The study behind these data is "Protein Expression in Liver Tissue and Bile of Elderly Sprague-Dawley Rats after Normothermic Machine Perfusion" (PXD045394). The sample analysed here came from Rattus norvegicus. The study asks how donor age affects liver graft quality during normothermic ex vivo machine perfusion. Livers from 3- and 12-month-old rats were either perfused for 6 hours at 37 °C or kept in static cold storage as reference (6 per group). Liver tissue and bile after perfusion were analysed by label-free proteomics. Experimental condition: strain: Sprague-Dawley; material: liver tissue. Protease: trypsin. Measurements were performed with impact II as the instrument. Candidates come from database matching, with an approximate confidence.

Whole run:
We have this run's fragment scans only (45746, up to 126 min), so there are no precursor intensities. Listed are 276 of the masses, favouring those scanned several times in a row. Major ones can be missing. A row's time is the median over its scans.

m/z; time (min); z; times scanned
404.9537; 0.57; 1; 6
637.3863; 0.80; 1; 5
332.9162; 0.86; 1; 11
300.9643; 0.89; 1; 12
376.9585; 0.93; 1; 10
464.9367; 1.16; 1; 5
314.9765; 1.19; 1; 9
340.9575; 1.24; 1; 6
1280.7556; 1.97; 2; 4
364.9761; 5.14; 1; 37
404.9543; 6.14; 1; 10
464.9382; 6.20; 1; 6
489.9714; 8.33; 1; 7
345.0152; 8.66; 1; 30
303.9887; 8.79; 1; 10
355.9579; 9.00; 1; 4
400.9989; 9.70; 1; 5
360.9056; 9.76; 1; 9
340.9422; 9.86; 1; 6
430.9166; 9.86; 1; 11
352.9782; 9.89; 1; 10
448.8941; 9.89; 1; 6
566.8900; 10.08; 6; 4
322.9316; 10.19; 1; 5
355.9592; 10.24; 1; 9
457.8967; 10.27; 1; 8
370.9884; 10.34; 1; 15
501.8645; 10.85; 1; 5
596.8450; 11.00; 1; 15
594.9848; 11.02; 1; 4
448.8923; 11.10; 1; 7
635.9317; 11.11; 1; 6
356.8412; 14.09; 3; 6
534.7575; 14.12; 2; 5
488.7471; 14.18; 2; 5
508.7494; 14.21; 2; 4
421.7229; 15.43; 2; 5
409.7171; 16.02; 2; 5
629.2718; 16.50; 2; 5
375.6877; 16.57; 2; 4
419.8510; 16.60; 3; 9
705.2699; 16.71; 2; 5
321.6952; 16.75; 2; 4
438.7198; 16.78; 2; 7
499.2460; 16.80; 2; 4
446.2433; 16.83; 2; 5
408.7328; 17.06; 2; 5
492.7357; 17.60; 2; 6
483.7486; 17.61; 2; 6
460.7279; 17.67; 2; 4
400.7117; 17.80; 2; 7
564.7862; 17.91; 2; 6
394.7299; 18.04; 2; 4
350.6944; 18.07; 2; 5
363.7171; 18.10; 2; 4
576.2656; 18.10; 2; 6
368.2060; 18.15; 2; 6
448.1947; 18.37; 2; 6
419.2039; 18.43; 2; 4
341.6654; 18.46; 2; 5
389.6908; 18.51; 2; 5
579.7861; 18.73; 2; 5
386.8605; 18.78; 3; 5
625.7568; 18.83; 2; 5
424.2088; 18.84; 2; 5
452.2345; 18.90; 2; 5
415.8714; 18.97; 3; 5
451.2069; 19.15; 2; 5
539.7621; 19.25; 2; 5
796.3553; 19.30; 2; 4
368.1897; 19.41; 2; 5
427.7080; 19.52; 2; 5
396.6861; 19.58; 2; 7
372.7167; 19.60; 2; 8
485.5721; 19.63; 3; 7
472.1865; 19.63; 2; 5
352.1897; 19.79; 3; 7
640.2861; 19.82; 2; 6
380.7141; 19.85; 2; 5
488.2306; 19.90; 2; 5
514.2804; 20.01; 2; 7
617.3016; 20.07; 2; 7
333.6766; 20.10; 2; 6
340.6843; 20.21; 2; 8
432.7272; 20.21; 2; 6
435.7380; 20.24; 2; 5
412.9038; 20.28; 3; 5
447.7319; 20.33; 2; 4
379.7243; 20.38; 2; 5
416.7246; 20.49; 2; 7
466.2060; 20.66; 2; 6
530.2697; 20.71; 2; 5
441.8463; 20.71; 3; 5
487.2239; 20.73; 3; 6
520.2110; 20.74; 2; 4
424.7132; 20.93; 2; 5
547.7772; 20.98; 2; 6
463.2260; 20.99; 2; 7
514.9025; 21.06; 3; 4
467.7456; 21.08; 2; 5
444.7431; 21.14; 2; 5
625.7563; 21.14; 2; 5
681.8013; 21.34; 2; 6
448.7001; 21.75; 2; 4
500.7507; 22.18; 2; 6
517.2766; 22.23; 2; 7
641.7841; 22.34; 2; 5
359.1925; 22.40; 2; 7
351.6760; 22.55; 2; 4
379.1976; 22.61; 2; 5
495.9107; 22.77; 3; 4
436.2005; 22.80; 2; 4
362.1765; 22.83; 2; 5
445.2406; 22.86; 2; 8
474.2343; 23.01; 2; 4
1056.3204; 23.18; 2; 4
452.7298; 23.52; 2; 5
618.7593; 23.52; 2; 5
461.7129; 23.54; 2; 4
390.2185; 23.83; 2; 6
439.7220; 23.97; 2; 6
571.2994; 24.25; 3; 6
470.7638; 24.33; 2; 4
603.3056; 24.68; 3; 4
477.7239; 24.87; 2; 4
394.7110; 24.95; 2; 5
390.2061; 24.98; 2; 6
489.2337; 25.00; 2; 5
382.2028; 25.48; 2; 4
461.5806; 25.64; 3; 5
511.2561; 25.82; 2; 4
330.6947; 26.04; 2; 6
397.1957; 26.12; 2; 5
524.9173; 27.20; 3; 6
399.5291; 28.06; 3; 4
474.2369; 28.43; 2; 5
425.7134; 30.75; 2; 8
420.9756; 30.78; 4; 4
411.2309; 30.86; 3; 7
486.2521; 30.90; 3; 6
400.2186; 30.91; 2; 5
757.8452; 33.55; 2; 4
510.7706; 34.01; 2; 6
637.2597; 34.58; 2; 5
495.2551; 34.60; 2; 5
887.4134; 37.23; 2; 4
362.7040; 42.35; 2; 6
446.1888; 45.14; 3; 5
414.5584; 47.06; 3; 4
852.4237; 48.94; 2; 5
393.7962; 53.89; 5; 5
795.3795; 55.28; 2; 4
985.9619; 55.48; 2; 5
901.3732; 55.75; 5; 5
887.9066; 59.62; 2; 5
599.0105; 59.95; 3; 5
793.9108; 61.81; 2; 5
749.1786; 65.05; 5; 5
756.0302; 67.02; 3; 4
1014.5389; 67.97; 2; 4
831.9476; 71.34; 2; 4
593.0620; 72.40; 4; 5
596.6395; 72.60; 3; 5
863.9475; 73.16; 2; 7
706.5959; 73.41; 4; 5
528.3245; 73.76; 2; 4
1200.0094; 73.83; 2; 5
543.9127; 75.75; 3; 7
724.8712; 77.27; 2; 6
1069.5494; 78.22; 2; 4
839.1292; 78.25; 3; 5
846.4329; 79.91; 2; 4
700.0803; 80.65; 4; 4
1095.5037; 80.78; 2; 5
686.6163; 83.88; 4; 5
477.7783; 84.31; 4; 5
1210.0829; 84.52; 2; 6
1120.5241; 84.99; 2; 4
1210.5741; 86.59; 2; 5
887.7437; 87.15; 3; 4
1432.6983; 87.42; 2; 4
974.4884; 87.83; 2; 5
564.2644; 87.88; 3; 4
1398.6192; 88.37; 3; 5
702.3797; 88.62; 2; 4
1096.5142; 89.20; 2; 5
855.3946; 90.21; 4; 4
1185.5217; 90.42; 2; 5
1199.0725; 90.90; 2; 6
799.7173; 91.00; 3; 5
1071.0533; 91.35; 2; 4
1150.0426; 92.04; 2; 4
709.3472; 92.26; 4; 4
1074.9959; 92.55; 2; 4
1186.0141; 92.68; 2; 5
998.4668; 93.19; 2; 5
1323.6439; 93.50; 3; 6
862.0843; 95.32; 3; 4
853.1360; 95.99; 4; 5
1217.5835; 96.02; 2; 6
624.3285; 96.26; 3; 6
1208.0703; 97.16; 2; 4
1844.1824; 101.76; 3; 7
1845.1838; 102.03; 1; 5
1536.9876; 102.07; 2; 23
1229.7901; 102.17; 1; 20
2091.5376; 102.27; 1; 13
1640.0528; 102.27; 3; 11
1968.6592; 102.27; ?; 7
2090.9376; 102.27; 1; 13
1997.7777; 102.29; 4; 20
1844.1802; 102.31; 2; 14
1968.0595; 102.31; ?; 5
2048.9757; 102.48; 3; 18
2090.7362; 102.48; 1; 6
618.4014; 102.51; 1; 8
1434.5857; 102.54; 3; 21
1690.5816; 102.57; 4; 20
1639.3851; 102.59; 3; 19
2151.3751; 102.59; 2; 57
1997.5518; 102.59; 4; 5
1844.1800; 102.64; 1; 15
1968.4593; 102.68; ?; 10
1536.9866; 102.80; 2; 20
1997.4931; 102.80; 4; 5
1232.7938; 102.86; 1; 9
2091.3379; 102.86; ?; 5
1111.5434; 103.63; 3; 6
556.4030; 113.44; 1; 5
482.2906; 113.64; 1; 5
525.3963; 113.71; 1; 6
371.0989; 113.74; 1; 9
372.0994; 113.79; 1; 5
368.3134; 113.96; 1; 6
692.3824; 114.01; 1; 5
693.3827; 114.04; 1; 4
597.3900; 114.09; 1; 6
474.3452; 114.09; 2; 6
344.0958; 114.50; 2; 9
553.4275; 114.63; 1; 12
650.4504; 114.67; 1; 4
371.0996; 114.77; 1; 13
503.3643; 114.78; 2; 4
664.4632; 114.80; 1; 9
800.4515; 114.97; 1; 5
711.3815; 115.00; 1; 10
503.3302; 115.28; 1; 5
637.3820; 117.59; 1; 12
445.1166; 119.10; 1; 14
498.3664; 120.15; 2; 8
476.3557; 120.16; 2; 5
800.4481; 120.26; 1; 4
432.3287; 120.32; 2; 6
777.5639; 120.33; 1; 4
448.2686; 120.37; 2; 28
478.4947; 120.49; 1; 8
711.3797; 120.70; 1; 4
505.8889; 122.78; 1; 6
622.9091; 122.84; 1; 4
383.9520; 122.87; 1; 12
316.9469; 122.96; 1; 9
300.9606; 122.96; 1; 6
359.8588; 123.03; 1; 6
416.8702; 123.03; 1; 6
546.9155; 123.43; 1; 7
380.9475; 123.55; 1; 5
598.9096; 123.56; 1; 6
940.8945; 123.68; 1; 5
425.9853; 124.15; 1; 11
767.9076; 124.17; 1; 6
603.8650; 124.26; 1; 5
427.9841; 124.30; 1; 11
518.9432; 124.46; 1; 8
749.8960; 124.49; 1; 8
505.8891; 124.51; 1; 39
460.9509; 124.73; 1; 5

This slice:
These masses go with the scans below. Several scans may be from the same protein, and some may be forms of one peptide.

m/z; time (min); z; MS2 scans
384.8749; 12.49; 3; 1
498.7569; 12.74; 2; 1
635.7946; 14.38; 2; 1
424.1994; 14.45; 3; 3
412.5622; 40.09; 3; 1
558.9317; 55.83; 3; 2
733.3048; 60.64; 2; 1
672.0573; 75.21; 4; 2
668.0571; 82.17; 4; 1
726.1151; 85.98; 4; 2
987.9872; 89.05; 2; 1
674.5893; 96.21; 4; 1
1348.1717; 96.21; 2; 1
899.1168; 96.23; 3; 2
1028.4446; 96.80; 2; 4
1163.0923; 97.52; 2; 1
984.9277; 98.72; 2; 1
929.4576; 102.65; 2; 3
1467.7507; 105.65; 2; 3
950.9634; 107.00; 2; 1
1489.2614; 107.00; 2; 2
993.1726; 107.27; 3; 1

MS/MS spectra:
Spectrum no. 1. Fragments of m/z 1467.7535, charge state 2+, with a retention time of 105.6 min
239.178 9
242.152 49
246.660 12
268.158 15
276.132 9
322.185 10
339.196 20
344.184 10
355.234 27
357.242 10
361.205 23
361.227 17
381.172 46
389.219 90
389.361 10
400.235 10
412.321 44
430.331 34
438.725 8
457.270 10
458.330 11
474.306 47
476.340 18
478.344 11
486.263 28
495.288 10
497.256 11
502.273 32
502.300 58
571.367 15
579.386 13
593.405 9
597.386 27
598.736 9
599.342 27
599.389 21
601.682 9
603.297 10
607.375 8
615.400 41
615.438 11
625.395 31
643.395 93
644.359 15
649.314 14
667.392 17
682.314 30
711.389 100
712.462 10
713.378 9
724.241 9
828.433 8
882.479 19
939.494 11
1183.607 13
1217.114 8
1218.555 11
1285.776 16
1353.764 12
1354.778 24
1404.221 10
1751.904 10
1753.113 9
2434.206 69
Peak identities: 242.152: b3, 322.185: y2, 389.219: b4, 474.306: a5, 502.300: b5, 711.389: y5, 882.479: b9, 939.494: b10, 1183.607: b12, 1217.114: y24²⁺, 1751.904: y17
Best candidate: GALFLPPGEGPFPGVIDLFGGAGGLFEFR
Chance of being right: 0.90
Protein: Bile acid-CoA:amino acid N-acyltransferase (Baat, Q63276)

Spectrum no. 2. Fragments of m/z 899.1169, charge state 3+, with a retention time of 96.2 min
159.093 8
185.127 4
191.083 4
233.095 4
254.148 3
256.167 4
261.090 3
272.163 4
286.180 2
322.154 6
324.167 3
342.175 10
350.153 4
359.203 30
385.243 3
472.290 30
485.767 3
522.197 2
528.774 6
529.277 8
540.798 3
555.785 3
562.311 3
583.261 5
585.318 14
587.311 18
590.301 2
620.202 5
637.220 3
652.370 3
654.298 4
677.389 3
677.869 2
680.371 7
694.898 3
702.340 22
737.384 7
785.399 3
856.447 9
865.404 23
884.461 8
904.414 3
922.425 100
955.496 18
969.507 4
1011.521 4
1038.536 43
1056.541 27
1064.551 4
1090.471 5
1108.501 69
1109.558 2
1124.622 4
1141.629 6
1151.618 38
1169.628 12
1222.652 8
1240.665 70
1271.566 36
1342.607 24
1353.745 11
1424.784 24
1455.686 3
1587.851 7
Peak identities: 159.093: immonium W, 185.127: int LA, 254.148: b3-H2O, 256.167: int ALA, 272.163: b3, 342.175: y3-NH3, 359.203: y3, 385.243: b4, 472.290: y4, 522.197: int WGYD, 528.774: b11²⁺, 585.318: b12²⁺, 587.311: y5, 680.371: b7, 702.340: y6, 865.404: y7, 884.461: b9, 904.414: y8-H2O, 922.425: y8, 955.496: b10, 1038.536: b11-H2O, 1056.541: b11, 1108.501: y9, 1141.629: a12, 1151.618: b12-H2O, 1169.628: b12, 1222.652: b13-H2O, 1240.665: b13, 1271.566: y10, 1342.607: y11, 1353.745: b14, 1424.784: b15, 1455.686: y12, 1587.851: b16
Best candidate: ASLLASHGFATLALAYWGYDDLPSR
Chance of being right: 0.99
Protein: Bile acid-CoA:amino acid N-acyltransferase (Baat, Q63276)

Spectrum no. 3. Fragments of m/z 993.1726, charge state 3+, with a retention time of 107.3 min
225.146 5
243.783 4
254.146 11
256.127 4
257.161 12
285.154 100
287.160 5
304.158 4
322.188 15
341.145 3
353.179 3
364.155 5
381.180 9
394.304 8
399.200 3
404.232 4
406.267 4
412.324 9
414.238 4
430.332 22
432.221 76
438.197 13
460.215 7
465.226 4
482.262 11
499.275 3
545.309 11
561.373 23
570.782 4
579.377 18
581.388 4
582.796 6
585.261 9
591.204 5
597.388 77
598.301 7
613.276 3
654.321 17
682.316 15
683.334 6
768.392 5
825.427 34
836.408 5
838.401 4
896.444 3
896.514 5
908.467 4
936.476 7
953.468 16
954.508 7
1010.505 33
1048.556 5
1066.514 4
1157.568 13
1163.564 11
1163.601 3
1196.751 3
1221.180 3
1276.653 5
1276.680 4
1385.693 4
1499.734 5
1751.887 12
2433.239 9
Peak identities: 257.161: a3, 285.154: b3, 322.188: y2, 341.145: int PGEG, 381.180: int PPGE, 399.200: int GPFP, 404.232: a4, 432.221: b4, 438.197: int PPGEG, 482.262: int PGVID, 545.309: b5, 570.782: y11-NH3²⁺, 598.301: y4, 768.392: y6, 825.427: y7, 936.476: y9-NH3, 953.468: y9, 1010.505: y10, 1157.568: y11, 1385.693: y13, 1751.887: y17, 2433.239: y24
Best candidate: (carb)-GALFLPPGEGPFPGVIDLFGGAGGLFEFR
Chance of being right: 0.40
Protein: Bile acid-CoA:amino acid N-acyltransferase (Baat, Q63276), if the peptide is right

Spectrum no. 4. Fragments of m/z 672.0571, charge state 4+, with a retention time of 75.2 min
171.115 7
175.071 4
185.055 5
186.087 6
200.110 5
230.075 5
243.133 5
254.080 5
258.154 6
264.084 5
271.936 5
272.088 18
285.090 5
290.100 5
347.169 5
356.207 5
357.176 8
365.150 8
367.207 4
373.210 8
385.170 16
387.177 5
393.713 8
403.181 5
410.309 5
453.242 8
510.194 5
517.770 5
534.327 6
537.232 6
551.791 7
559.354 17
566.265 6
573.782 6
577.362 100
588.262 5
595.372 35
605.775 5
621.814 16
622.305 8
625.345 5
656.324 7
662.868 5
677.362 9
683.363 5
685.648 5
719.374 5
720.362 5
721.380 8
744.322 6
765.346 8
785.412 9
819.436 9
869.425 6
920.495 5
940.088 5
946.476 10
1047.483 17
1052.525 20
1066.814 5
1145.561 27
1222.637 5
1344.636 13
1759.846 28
Peak identities: 175.071: a2, 185.055: b2-H2O, 272.088: b3-H2O, 290.100: b3, 373.210: y3, 385.170: b4-H2O, 403.181: b4, 517.770: y8-H2O²⁺, 719.374: y6, 1052.525: y8, 1222.637: y10, 1759.846: y15
Best candidate: DSSLGGDYMGVHPM(ox)GLFWSMKPEK
Chance of being right: 0.55
Close rivals: DSSLGGDYM(ox)GVHPMGLFWSMKPEK, 0.30
Protein: Bile acid-CoA:amino acid N-acyltransferase (Baat, Q63276)

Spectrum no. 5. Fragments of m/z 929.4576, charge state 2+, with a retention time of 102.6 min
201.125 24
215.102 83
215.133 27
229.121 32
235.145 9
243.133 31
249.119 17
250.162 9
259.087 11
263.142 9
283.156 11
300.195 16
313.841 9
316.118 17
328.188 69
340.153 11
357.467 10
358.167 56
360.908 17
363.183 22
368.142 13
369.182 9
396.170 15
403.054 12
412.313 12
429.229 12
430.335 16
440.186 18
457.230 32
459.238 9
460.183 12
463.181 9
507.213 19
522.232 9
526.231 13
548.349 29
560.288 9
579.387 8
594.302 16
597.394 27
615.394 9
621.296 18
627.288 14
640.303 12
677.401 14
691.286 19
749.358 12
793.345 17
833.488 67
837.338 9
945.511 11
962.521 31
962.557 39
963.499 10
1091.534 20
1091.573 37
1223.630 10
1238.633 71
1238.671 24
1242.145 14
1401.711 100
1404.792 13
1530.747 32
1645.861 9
Peak identities: 215.102: b2, 243.133: int LE, 300.195: a3, 328.188: b3, 457.230: b4, 463.181: int FEEG, 548.349: y4, 677.401: y5, 749.358: b6-H2O, 833.488: y7, 945.511: y8-NH3, 962.521: y8, 1091.573: y9, 1238.633: y10, 1401.711: y11, 1530.747: y12
Best candidate: VDLEYFEEGVEFLLR
Chance of being right: 0.99
Protein: Bile acid-CoA:amino acid N-acyltransferase (Baat, Q63276)

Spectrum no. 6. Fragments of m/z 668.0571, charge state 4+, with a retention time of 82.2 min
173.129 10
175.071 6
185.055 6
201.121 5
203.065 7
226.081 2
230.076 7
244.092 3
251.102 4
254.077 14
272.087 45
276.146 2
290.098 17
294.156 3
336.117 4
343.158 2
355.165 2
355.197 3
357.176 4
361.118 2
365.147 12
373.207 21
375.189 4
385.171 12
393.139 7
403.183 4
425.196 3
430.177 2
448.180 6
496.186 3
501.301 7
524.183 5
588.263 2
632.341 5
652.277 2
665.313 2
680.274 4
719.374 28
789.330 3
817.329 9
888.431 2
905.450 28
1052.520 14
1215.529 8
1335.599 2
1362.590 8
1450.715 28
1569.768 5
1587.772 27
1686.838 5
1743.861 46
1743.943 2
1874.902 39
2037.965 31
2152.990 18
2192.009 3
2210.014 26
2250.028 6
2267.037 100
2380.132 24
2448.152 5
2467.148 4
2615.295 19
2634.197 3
Peak identities: 173.129: int SL-CO, 175.071: a2, 185.055: b2-H2O, 201.121: int SL, 203.065: b2, 230.076: int GGD, 272.087: b3-H2O, 290.098: b3, 294.156: int GVH, 336.117: int GDY, 343.158: int LGGD, 355.197: y3-H2O, 373.207: y3, 385.171: b4-H2O, 393.139: int GGDY, 403.183: b4, 425.196: int MGVH, 501.301: y4, 632.341: y5, 719.374: y6, 888.431: y7-NH3, 905.450: y7, 1052.520: y8, 1450.715: y12, 1569.768: y13-H2O, 1587.772: y13, 1686.838: y14, 1743.861: y15, 1874.902: y16, 2037.965: y17, 2152.990: y18, 2192.009: y19-H2O, 2210.014: y19, 2267.037: y20, 2380.132: y21, 2467.148: y22
Best candidate: DSSLGGDYMGVHPMGLFWSMKPEK
Chance of being right: 0.99
Protein: Bile acid-CoA:amino acid N-acyltransferase (Baat, Q63276)

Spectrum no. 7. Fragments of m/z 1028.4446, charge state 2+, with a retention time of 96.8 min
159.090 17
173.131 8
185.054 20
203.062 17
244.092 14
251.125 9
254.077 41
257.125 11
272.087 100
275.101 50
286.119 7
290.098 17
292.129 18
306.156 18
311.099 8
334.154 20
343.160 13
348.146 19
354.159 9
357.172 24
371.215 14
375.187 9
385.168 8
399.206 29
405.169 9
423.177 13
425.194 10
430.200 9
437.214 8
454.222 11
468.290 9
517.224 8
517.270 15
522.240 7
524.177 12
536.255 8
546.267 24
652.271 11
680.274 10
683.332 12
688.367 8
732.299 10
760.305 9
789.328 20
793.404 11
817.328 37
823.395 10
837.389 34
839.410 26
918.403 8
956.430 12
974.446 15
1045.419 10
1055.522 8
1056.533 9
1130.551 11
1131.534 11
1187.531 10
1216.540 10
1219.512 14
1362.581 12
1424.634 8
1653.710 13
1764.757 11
Relative to scan 6, the neutral mass is about 613.32 Da lighter. The peaks in common include scan 6's b3. Shifted by that mass: that scan's y7 to 292.129 (y2 here), y12 to 837.389 (y7 here), y13 to 974.446 (y8 here), y15 to 1130.551 (y10 here), y17 to 1424.634 (y12 here).
Peak identities: 159.090: immonium W, 185.054: b2-H2O, 272.087: b3-H2O, 286.119: int PMG, 290.098: b3, 292.129: y2, 343.160: int LGGD, 385.168: b4-H2O, 399.206: int PMGL, 423.177: int HPMG, 425.194: int MGVH, 517.224: b6, 837.389: y7, 918.403: y17-H2O²⁺, 956.430: y8-H2O, 974.446: y8, 1055.522: y9-H2O, 1056.533: y9-H2O isotope, 1130.551: y10, 1219.512: b12, 1424.634: y12, 1653.710: y15, 1764.757: b17
Best candidate: DSSLGGDYMGVHPMGLFWS
Chance of being right: 0.90
Protein: Bile acid-CoA:amino acid N-acyltransferase (Baat, Q63276)

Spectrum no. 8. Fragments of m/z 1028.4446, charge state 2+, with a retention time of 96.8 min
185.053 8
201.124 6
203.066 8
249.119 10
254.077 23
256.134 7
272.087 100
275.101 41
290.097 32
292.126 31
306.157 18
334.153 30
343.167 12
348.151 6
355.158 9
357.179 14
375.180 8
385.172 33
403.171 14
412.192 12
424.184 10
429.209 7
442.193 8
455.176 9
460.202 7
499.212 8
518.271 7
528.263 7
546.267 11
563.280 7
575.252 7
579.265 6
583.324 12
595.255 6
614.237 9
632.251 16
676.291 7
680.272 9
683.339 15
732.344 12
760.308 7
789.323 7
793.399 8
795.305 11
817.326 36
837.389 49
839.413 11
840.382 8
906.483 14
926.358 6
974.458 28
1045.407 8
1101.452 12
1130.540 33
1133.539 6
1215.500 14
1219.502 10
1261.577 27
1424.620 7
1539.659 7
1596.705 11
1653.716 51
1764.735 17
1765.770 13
Same precursor as scan 7 and at about the same time. The peaks in common include scan 7's b3, b12, y2, y7, y8, y10 and y15.
Peak identities: 185.053: b2-H2O, 201.124: int SL, 203.066: b2, 272.087: b3-H2O, 290.097: b3, 292.126: y2, 306.157: int FW-CO, 334.153: int FW, 385.172: b4-H2O, 442.193: b5-H2O, 460.202: b5, 499.212: b6-H2O, 528.263: y9-H2O²⁺, 614.237: b7-H2O, 632.251: b7, 795.305: b8, 837.389: y7, 926.358: b9, 974.458: y8, 1130.540: y10, 1219.502: b12, 1261.577: y11, 1539.659: y13, 1596.705: y14, 1653.716: y15
Best candidate: DSSLGGDYMGVHPMGLFWS
Chance of being right: 0.99
Protein: Bile acid-CoA:amino acid N-acyltransferase (Baat, Q63276)

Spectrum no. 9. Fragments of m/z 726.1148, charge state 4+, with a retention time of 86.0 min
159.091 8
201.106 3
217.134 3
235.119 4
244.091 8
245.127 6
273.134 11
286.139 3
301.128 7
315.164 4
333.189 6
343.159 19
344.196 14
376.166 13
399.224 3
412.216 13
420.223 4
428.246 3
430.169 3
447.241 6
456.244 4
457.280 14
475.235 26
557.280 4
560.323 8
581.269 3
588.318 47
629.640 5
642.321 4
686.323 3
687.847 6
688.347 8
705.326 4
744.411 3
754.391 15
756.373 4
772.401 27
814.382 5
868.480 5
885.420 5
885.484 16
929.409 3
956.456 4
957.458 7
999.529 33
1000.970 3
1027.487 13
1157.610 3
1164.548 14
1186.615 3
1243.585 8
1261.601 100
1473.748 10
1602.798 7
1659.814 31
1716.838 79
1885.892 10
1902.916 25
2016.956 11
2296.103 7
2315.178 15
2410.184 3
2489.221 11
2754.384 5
Peak identities: 159.091: immonium W, 201.106: a2, 217.134: int PF-CO, 235.119: int PH, 244.091: int GGE, 245.127: int PF, 273.134: int NW-CO, 286.139: int GEV, 301.128: int NW, 315.164: int SIN, 333.189: y2, 343.159: int GGEV, 344.196: int PFV, 376.166: b3, 399.224: int GEVI, 412.216: int PSIN, 420.223: y3, 430.169: int WGGE, 447.241: a4, 457.280: int PFVI, 475.235: b4, 557.280: y4, 560.323: a5, 588.318: b5, 686.323: y5, 687.847: y12²⁺, 688.347: y12²⁺ isotope, 744.411: a7, 754.391: b7-H2O, 772.401: b7, 814.382: y6, 885.420: y7, 885.484: b8, 956.456: y8, 999.529: b9, 1027.487: y9, 1164.548: y10, 1243.585: y11-H2O, 1261.601: y11, 1473.748: y13, 1602.798: y14, 1659.814: y15, 1716.838: y16, 1885.892: y17-NH3, 1902.916: y17, 2016.956: y18, 2296.103: y21-H2O, 2410.184: y22-NH3
Best candidate: MPFVIPSINWGGEVIPHAAAQEHSWK
Chance of being right: 0.98
Protein: Bile acid-CoA:amino acid N-acyltransferase (Baat, Q63276)

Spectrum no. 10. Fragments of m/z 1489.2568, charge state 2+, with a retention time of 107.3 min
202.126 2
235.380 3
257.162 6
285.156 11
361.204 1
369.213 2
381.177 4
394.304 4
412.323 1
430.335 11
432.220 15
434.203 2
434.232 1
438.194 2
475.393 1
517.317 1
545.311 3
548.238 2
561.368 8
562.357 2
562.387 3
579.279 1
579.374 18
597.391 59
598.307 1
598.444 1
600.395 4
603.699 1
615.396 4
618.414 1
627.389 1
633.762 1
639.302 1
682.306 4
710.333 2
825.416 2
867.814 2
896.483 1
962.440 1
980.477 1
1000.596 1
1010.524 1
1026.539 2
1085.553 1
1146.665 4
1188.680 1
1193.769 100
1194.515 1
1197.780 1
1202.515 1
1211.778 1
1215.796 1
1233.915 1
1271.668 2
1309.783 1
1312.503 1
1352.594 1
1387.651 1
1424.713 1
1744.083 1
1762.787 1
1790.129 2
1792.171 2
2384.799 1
Peak identities: 257.162: a3, 285.156: b3, 432.220: b4, 434.203: y3-NH3, 517.317: a5, 545.311: b5, 598.307: y4, 825.416: y7, 1010.524: y10
Best candidate: (carb)-GALFLPPGEGPFPGVIDLFGGAGGLFEFR
Chance of being right: 0.40
Protein: Bile acid-CoA:amino acid N-acyltransferase (Baat, Q63276), if the peptide is right

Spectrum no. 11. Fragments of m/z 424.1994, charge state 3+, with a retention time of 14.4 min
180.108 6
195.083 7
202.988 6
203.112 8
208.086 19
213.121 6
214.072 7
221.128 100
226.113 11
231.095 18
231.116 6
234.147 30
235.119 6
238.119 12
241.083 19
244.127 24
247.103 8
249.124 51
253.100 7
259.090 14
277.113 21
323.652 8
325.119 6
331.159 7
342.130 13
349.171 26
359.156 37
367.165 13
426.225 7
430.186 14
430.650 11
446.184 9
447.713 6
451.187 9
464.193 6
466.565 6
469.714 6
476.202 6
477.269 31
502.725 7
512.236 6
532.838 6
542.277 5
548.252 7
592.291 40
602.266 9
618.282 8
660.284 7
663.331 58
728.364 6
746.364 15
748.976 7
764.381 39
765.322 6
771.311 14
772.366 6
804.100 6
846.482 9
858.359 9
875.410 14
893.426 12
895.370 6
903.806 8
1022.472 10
Peak identities: 221.128: a2, 231.116: b2-H2O, 234.147: y2, 249.124: b2, 323.652: y6-NH3²⁺, 331.159: y3-H2O, 349.171: y3, 359.156: int DKD, 477.269: y4, 502.725: y9-H2O²⁺, 592.291: y5, 663.331: y6, 746.364: y7-H2O, 764.381: y7, 875.410: y8-H2O, 893.426: y8, 1022.472: y9
Best candidate: TFEETADKDSK
Chance of being right: 0.90
Protein: Bile acid-CoA:amino acid N-acyltransferase (Baat, Q63276)

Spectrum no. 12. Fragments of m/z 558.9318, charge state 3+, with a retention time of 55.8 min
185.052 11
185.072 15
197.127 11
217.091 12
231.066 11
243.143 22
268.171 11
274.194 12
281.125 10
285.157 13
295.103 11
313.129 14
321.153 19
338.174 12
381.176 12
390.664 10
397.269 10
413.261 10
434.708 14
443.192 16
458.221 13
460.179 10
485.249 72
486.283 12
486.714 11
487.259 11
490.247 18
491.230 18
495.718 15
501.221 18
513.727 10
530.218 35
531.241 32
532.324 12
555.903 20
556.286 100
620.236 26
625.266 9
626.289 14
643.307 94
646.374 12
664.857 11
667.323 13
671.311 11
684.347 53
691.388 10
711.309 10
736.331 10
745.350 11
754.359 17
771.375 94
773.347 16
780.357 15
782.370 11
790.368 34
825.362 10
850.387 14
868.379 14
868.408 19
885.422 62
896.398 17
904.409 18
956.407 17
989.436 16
Peak identities: 285.157: int GNL, 321.153: y2-NH3, 434.708: y7-NH3²⁺, 485.249: y3, 530.218: b5, 556.286: y4, 643.307: b6, 667.323: y5-NH3, 684.347: y5, 754.359: y6-NH3, 771.375: y6, 773.347: b7-NH3, 790.368: b7, 868.408: y7-NH3, 885.422: y7, 904.409: b8
Best candidate: DDKGNLFNSQAFYR
Chance of being right: 0.99
Protein: Bile acid-CoA:amino acid N-acyltransferase (Baat, Q63276)

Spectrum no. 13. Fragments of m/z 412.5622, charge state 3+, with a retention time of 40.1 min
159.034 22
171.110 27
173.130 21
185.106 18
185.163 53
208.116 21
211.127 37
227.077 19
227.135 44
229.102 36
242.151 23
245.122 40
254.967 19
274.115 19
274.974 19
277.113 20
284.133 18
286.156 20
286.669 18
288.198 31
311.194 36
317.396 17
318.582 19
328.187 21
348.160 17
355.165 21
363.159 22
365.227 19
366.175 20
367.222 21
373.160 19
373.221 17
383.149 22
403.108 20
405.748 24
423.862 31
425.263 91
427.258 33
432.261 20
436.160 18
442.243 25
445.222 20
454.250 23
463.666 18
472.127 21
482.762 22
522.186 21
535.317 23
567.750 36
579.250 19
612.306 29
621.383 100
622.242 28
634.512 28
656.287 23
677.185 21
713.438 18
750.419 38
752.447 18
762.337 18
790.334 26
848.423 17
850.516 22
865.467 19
Peak identities: 288.198: y2, 311.194: y5²⁺, 328.187: int LVD, 425.263: y3, 482.762: y8²⁺, 621.383: y5, 750.419: y6, 848.423: y7-NH3, 865.467: y7
Best candidate: SALVDEPVHIR
Chance of being right: 0.99
Protein: Bile acid-CoA:amino acid N-acyltransferase (Baat, Q63276)

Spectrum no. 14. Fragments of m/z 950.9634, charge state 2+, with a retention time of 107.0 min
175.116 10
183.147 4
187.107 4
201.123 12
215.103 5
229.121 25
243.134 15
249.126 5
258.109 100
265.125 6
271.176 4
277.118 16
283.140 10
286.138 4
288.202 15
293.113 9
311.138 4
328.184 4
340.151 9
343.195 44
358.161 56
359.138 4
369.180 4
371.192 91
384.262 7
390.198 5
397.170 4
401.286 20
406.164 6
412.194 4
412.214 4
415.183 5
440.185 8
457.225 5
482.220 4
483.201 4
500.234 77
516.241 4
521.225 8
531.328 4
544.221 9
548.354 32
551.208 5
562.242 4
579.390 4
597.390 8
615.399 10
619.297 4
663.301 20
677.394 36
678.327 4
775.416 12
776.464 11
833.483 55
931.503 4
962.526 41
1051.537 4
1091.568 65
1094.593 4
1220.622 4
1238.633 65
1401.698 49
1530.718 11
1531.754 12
Against scan 5, this peptide measures about 43.01 Da heavier. Recurring here: scan 5's y4, y5, y7, y8, y9, y10 and y11. Moved by the same mass: scan 5's b2 to 258.109, b3 to 371.192, b4 to 500.234.
Peak identities: 175.116: y1, 243.134: int LE, 258.109: b2, 271.176: y2-NH3, 277.118: int FE, 283.140: int YF-CO, 286.138: int EGV, 288.202: y2, 293.113: int EY, 311.138: int YF, 340.151: int DLE-H2O, 343.195: a3, 358.161: int DLE, 371.192: b3, 384.262: y3-NH3, 390.198: int EFL, 401.286: y3, 415.183: int EEGV, 482.220: b4-H2O, 500.234: b4, 521.225: int DLEY, 531.328: y4-NH3, 548.354: y4, 663.301: b5, 677.394: y5, 776.464: y6, 833.483: y7, 962.526: y8, 1091.568: y9, 1220.622: y10-H2O, 1238.633: y10, 1401.698: y11
Best candidate: (carb)-VDLEYFEEGVEFLLR
Chance of being right: 0.85
Protein: Bile acid-CoA:amino acid N-acyltransferase (Baat, Q63276)

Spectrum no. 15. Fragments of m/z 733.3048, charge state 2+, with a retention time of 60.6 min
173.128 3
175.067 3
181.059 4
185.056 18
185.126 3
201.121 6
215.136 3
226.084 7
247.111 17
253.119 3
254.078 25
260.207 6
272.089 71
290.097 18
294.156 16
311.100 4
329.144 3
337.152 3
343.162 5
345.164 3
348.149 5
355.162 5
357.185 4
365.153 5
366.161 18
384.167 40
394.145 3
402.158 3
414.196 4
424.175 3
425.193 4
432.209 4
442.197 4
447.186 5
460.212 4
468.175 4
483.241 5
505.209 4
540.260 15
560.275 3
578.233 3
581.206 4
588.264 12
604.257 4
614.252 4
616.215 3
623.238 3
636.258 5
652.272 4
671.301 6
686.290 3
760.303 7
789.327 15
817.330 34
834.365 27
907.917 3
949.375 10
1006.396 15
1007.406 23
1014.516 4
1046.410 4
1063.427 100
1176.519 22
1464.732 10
Against scan 7, this peptide measures about 590.28 Da lighter. Shared peaks include scan 7's b3. Moved by the same mass: that scan's y7 to 247.111 (y2 here), y8 to 384.167 (y3 here), y10 to 540.260 (y5 here), y12 to 834.365 (y7 here), y15 to 1063.427 (y10 here).
Peak identities: 185.056: b2-H2O, 247.111: y2, 272.089: b3-H2O, 290.097: b3, 294.156: int GVH, 343.162: int LGGD, 366.161: y3-H2O, 384.167: y3, 425.193: int MGVH, 432.209: a5, 442.197: b5-H2O, 460.212: b5, 483.241: y4, 540.260: y5, 614.252: b7-H2O, 671.301: y6, 834.365: y7, 949.375: y8, 1006.396: y9, 1063.427: y10, 1176.519: y11
Best candidate: DSSLGGDYMGVHPM
Chance of being right: 0.99
Protein: Bile acid-CoA:amino acid N-acyltransferase (Baat, Q63276)

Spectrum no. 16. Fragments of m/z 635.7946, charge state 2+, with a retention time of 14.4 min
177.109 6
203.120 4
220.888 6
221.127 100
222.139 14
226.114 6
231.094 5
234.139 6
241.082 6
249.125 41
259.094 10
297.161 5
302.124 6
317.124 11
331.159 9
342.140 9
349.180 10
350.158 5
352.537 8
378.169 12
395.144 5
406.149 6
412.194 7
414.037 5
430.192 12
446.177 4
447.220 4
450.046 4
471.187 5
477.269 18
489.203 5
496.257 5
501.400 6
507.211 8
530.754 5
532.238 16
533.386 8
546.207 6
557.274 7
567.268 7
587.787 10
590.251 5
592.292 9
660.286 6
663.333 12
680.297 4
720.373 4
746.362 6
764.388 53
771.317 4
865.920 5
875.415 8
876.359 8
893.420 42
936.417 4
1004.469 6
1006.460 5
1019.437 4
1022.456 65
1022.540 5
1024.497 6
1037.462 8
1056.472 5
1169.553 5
Same neutral mass as scan 11, in a different charge state and at about the same time. The peaks in common include that scan's b2, y3, y4, y5, y6, y7, y8 and y9.
Peak identities: 221.127: a2, 241.082: int EE-H2O, 249.125: b2, 259.094: int EE, 331.159: y3-H2O, 349.180: y3, 378.169: b3, 430.192: int ADKD, 447.220: y8²⁺, 477.269: y4, 489.203: b4-H2O, 507.211: b4, 590.251: b5-H2O, 592.292: y5, 663.333: y6, 746.362: y7-H2O, 764.388: y7, 875.415: y8-H2O, 893.420: y8, 1004.469: y9-H2O, 1019.437: b9-H2O, 1022.456: y9, 1037.462: b9, 1169.553: y10
Best candidate: TFEETADKDSK
Chance of being right: 0.99
Protein: Bile acid-CoA:amino acid N-acyltransferase (Baat, Q63276)

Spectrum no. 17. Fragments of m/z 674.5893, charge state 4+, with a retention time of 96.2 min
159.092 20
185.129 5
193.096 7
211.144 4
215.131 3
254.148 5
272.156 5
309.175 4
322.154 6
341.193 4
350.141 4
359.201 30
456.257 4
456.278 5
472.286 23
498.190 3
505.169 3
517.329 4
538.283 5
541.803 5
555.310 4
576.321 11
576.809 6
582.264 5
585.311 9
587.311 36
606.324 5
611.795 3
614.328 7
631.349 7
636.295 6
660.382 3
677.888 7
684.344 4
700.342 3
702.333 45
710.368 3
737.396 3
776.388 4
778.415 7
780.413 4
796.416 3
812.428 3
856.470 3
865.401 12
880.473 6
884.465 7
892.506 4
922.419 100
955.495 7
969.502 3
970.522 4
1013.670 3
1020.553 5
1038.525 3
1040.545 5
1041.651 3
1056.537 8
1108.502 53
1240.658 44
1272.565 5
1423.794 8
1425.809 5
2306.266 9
Same neutral mass as scan 2, at another charge and at about the same time. Shared peaks include that scan's b13, y3, y4, y5, y6, y7, y8 and y9.
Peak identities: 159.092: immonium W, 211.144: int LP, 254.148: b3-H2O, 272.156: b3, 341.193: y3-H2O, 359.201: y3, 456.278: b5, 472.286: y4, 576.321: b12-H2O²⁺, 585.311: b12²⁺, 587.311: y5, 636.295: y10²⁺, 702.333: y6, 737.396: b8, 865.401: y7, 884.465: b9, 922.419: y8, 955.495: b10, 1038.525: b11-H2O, 1056.537: b11, 1108.502: y9, 1240.658: b13
Best candidate: ASLLASHGFATLALAYWGYDDLPSR
Chance of being right: 0.99
Protein: Bile acid-CoA:amino acid N-acyltransferase (Baat, Q63276)

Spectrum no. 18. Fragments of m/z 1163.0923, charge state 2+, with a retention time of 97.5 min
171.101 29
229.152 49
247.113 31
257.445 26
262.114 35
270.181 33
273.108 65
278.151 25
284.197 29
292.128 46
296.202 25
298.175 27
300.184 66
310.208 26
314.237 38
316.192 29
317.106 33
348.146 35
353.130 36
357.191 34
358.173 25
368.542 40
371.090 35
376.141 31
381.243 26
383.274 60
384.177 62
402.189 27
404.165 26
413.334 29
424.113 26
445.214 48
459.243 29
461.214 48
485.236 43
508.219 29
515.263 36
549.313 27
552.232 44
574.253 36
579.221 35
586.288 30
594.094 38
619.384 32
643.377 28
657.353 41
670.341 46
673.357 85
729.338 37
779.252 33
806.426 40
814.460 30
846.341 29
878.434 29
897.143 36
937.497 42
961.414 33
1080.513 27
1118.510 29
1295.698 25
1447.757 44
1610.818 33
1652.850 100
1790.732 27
Peak identities: 229.152: y2, 298.175: y3-H2O, 316.192: y3, 515.263: b4, 673.357: y6, 878.434: b7, 1447.757: y14, 1610.818: y15, 1652.850: b15
Best candidate: NWTLLSYPGAGHLIEPPYSPL
Chance of being right: 0.80
Protein: Bile acid-CoA:amino acid N-acyltransferase (Baat, Q63276), if the peptide is right

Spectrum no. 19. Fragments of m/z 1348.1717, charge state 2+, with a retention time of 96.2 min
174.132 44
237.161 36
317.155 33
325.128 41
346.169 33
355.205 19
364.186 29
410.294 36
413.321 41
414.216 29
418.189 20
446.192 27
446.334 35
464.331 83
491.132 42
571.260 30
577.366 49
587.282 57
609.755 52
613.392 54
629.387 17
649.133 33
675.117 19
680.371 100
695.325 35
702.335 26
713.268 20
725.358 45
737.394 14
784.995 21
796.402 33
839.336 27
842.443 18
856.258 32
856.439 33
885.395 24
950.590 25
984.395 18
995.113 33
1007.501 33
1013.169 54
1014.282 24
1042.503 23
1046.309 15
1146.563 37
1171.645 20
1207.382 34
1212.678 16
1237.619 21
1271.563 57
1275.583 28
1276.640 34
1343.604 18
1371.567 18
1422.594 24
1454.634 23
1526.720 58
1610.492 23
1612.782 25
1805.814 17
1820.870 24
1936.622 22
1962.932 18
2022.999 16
Same neutral mass as scan 2, at another charge and at about the same time. The peaks in common include scan 2's b7, y6 and y10.
Peak identities: 680.371: b7, 702.335: y6, 737.394: b8, 1271.563: y10, 1526.720: y13
Best candidate: ASLLASHGFATLALAYWGYDDLPSR
Chance of being right: 0.60
Protein: Bile acid-CoA:amino acid N-acyltransferase (Baat, Q63276), if the peptide is right

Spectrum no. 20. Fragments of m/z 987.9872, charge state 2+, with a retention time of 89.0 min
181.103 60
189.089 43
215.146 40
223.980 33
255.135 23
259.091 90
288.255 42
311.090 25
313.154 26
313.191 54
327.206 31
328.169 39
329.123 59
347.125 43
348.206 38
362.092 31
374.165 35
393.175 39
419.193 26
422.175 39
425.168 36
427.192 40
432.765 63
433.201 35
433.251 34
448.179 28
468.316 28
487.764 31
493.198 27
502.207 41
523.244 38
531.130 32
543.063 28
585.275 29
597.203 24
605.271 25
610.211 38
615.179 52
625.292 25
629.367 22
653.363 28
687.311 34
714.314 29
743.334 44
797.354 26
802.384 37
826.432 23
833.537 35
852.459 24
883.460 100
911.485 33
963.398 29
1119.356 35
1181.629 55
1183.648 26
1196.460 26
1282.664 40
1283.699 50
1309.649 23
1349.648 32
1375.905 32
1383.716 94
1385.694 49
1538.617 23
Peak identities: 189.089: a2, 493.198: b4, 826.432: y6, 883.460: y7, 1181.629: y10, 1282.664: y11, 1383.716: y12
Best candidate: SEEFVTTNALGLVEFYR
Chance of being right: 0.75
Protein: Bile acid-CoA:amino acid N-acyltransferase (Baat, Q63276), if the peptide is right

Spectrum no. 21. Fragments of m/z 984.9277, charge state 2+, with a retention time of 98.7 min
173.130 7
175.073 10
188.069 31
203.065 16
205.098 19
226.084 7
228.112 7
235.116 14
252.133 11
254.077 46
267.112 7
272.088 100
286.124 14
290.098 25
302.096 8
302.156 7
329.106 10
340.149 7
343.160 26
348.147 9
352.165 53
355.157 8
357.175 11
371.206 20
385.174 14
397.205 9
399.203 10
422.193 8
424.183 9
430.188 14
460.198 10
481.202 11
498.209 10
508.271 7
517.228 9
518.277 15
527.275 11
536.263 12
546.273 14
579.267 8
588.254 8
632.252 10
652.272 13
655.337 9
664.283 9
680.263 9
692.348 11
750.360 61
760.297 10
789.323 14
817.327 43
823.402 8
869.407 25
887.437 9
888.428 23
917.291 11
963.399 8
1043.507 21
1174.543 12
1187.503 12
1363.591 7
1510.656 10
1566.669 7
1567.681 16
Relative to scan 7, this peptide measures about 87.03 Da lighter. The peaks in common include scan 7's b3 and b6. Shifted by that mass: scan 7's y2 to 205.098 (y1 here), y7 to 750.360 (y6 here), y10 to 1043.507 (y9 here), y15 to 1566.669 (y14 here).
Peak identities: 175.073: a2, 203.065: b2, 205.098: y1, 272.088: b3-H2O, 286.124: int PMG, 290.098: b3, 343.160: int LGGD, 352.165: y2, 385.174: b4-H2O, 399.203: int PMGL, 460.198: b5, 517.228: b6, 546.273: int PMGLF, 632.252: b7, 750.360: y6, 887.437: y7, 1043.507: y9, 1174.543: y10, 1566.669: y14
Best candidate: DSSLGGDYMGVHPMGLFW
Chance of being right: 0.99
Protein: Bile acid-CoA:amino acid N-acyltransferase (Baat, Q63276)

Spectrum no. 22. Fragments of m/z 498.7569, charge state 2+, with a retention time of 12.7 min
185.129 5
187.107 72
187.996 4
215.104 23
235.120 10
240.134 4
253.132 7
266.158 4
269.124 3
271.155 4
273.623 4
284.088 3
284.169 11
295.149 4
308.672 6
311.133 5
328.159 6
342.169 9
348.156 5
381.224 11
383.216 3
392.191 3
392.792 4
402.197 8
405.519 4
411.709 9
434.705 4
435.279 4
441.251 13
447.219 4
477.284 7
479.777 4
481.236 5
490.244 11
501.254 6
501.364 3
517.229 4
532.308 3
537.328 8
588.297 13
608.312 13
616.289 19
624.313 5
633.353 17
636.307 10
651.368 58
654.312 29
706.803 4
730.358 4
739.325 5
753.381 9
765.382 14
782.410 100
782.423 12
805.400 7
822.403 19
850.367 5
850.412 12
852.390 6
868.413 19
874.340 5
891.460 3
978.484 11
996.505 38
Peak identities: 187.107: a2, 215.104: b2, 235.120: int PH, 284.169: y2, 381.224: y3, 490.244: precursor-NH3²⁺, 537.328: y4, 588.297: a5, 616.289: b5, 651.368: y5, 765.382: y6-NH3, 782.410: y6, 822.403: a7, 850.412: b7, 996.505: precursor
Best candidate: DVMNRPHK
Chance of being right: 0.99
Protein: Bile acid-CoA:amino acid N-acyltransferase (Baat, Q63276)

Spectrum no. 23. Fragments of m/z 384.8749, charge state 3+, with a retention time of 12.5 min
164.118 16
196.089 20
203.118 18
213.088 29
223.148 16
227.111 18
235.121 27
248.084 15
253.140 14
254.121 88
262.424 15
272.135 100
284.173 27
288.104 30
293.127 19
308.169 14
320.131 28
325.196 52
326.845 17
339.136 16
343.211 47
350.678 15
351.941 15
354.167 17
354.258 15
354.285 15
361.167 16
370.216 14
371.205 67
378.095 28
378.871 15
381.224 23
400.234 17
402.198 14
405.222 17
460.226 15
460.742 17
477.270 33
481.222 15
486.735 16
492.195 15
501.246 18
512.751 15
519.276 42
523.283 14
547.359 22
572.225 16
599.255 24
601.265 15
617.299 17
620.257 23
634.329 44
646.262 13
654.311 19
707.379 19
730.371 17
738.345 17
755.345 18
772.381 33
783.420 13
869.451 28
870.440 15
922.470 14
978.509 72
Relative to scan 22, the neutral mass is about 156.10 Da heavier. Recurring here: scan 22's y2 and y3. Moved by the same mass: that scan's b2 to 371.205 (b3 here), b5 to 772.381 (b6 here).
Peak identities: 254.121: b2-H2O, 272.135: b2, 284.173: y2, 343.211: a3, 371.205: b3, 378.871: precursor-H2O³⁺, 381.224: y3, 599.255: b5-NH3, 772.381: b6, 869.451: b7, 978.509: y8-H2O
Best candidate: RDVMNRPHK
Chance of being right: 0.60
Protein: Bile acid-CoA:amino acid N-acyltransferase (Baat, Q63276), if the peptide is right

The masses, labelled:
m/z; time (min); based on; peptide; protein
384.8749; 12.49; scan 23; RDVMNRPHK (uncertain); Baat, if the peptide is right
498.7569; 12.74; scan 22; DVMNRPHK; Baat
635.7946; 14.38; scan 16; TFEETADKDSK; Baat
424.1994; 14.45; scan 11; TFEETADKDSK; Baat
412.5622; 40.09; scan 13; SALVDEPVHIR; Baat
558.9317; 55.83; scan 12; DDKGNLFNSQAFYR; Baat
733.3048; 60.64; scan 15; DSSLGGDYMGVHPM; Baat
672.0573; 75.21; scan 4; DSSLGGDYMGVHPM(ox)GLFWSMKPEK (site uncertain); Baat
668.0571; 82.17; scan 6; DSSLGGDYMGVHPMGLFWSMKPEK; Baat
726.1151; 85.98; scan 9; MPFVIPSINWGGEVIPHAAAQEHSWK; Baat
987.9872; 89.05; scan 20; SEEFVTTNALGLVEFYR (uncertain); Baat, if the peptide is right
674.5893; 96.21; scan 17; ASLLASHGFATLALAYWGYDDLPSR; Baat
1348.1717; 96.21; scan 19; ASLLASHGFATLALAYWGYDDLPSR (uncertain); Baat, if the peptide is right
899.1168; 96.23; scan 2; ASLLASHGFATLALAYWGYDDLPSR; Baat
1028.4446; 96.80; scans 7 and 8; DSSLGGDYMGVHPMGLFWS; Baat
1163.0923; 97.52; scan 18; NWTLLSYPGAGHLIEPPYSPL (uncertain); Baat, if the peptide is right
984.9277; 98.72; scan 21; DSSLGGDYMGVHPMGLFW; Baat
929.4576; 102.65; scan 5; VDLEYFEEGVEFLLR; Baat
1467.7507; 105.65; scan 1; GALFLPPGEGPFPGVIDLFGGAGGLFEFR; Baat
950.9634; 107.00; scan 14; (carb)-VDLEYFEEGVEFLLR; Baat
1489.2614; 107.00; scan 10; (carb)-GALFLPPGEGPFPGVIDLFGGAGGLFEFR (only a guess); Baat, if the peptide is right
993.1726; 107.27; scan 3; (carb)-GALFLPPGEGPFPGVIDLFGGAGGLFEFR (only a guess); Baat, if the peptide is right

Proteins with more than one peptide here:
- Scans 1, 2, 4, 5, 6, 7, 8, 9, 11, 12, 13, 14, 15, 16, 17, 21 and 22: 12 peptides of Bile acid-CoA:amino acid N-acyltransferase (Baat, Q63276). These scans cover residues 10-20, 38-51, 63-86, 95-102, 149-202, 206-220, 298-308 and 377-402 of its 420 residues. Scans 3, 10, 18, 19, 20 and 23 may belong here too.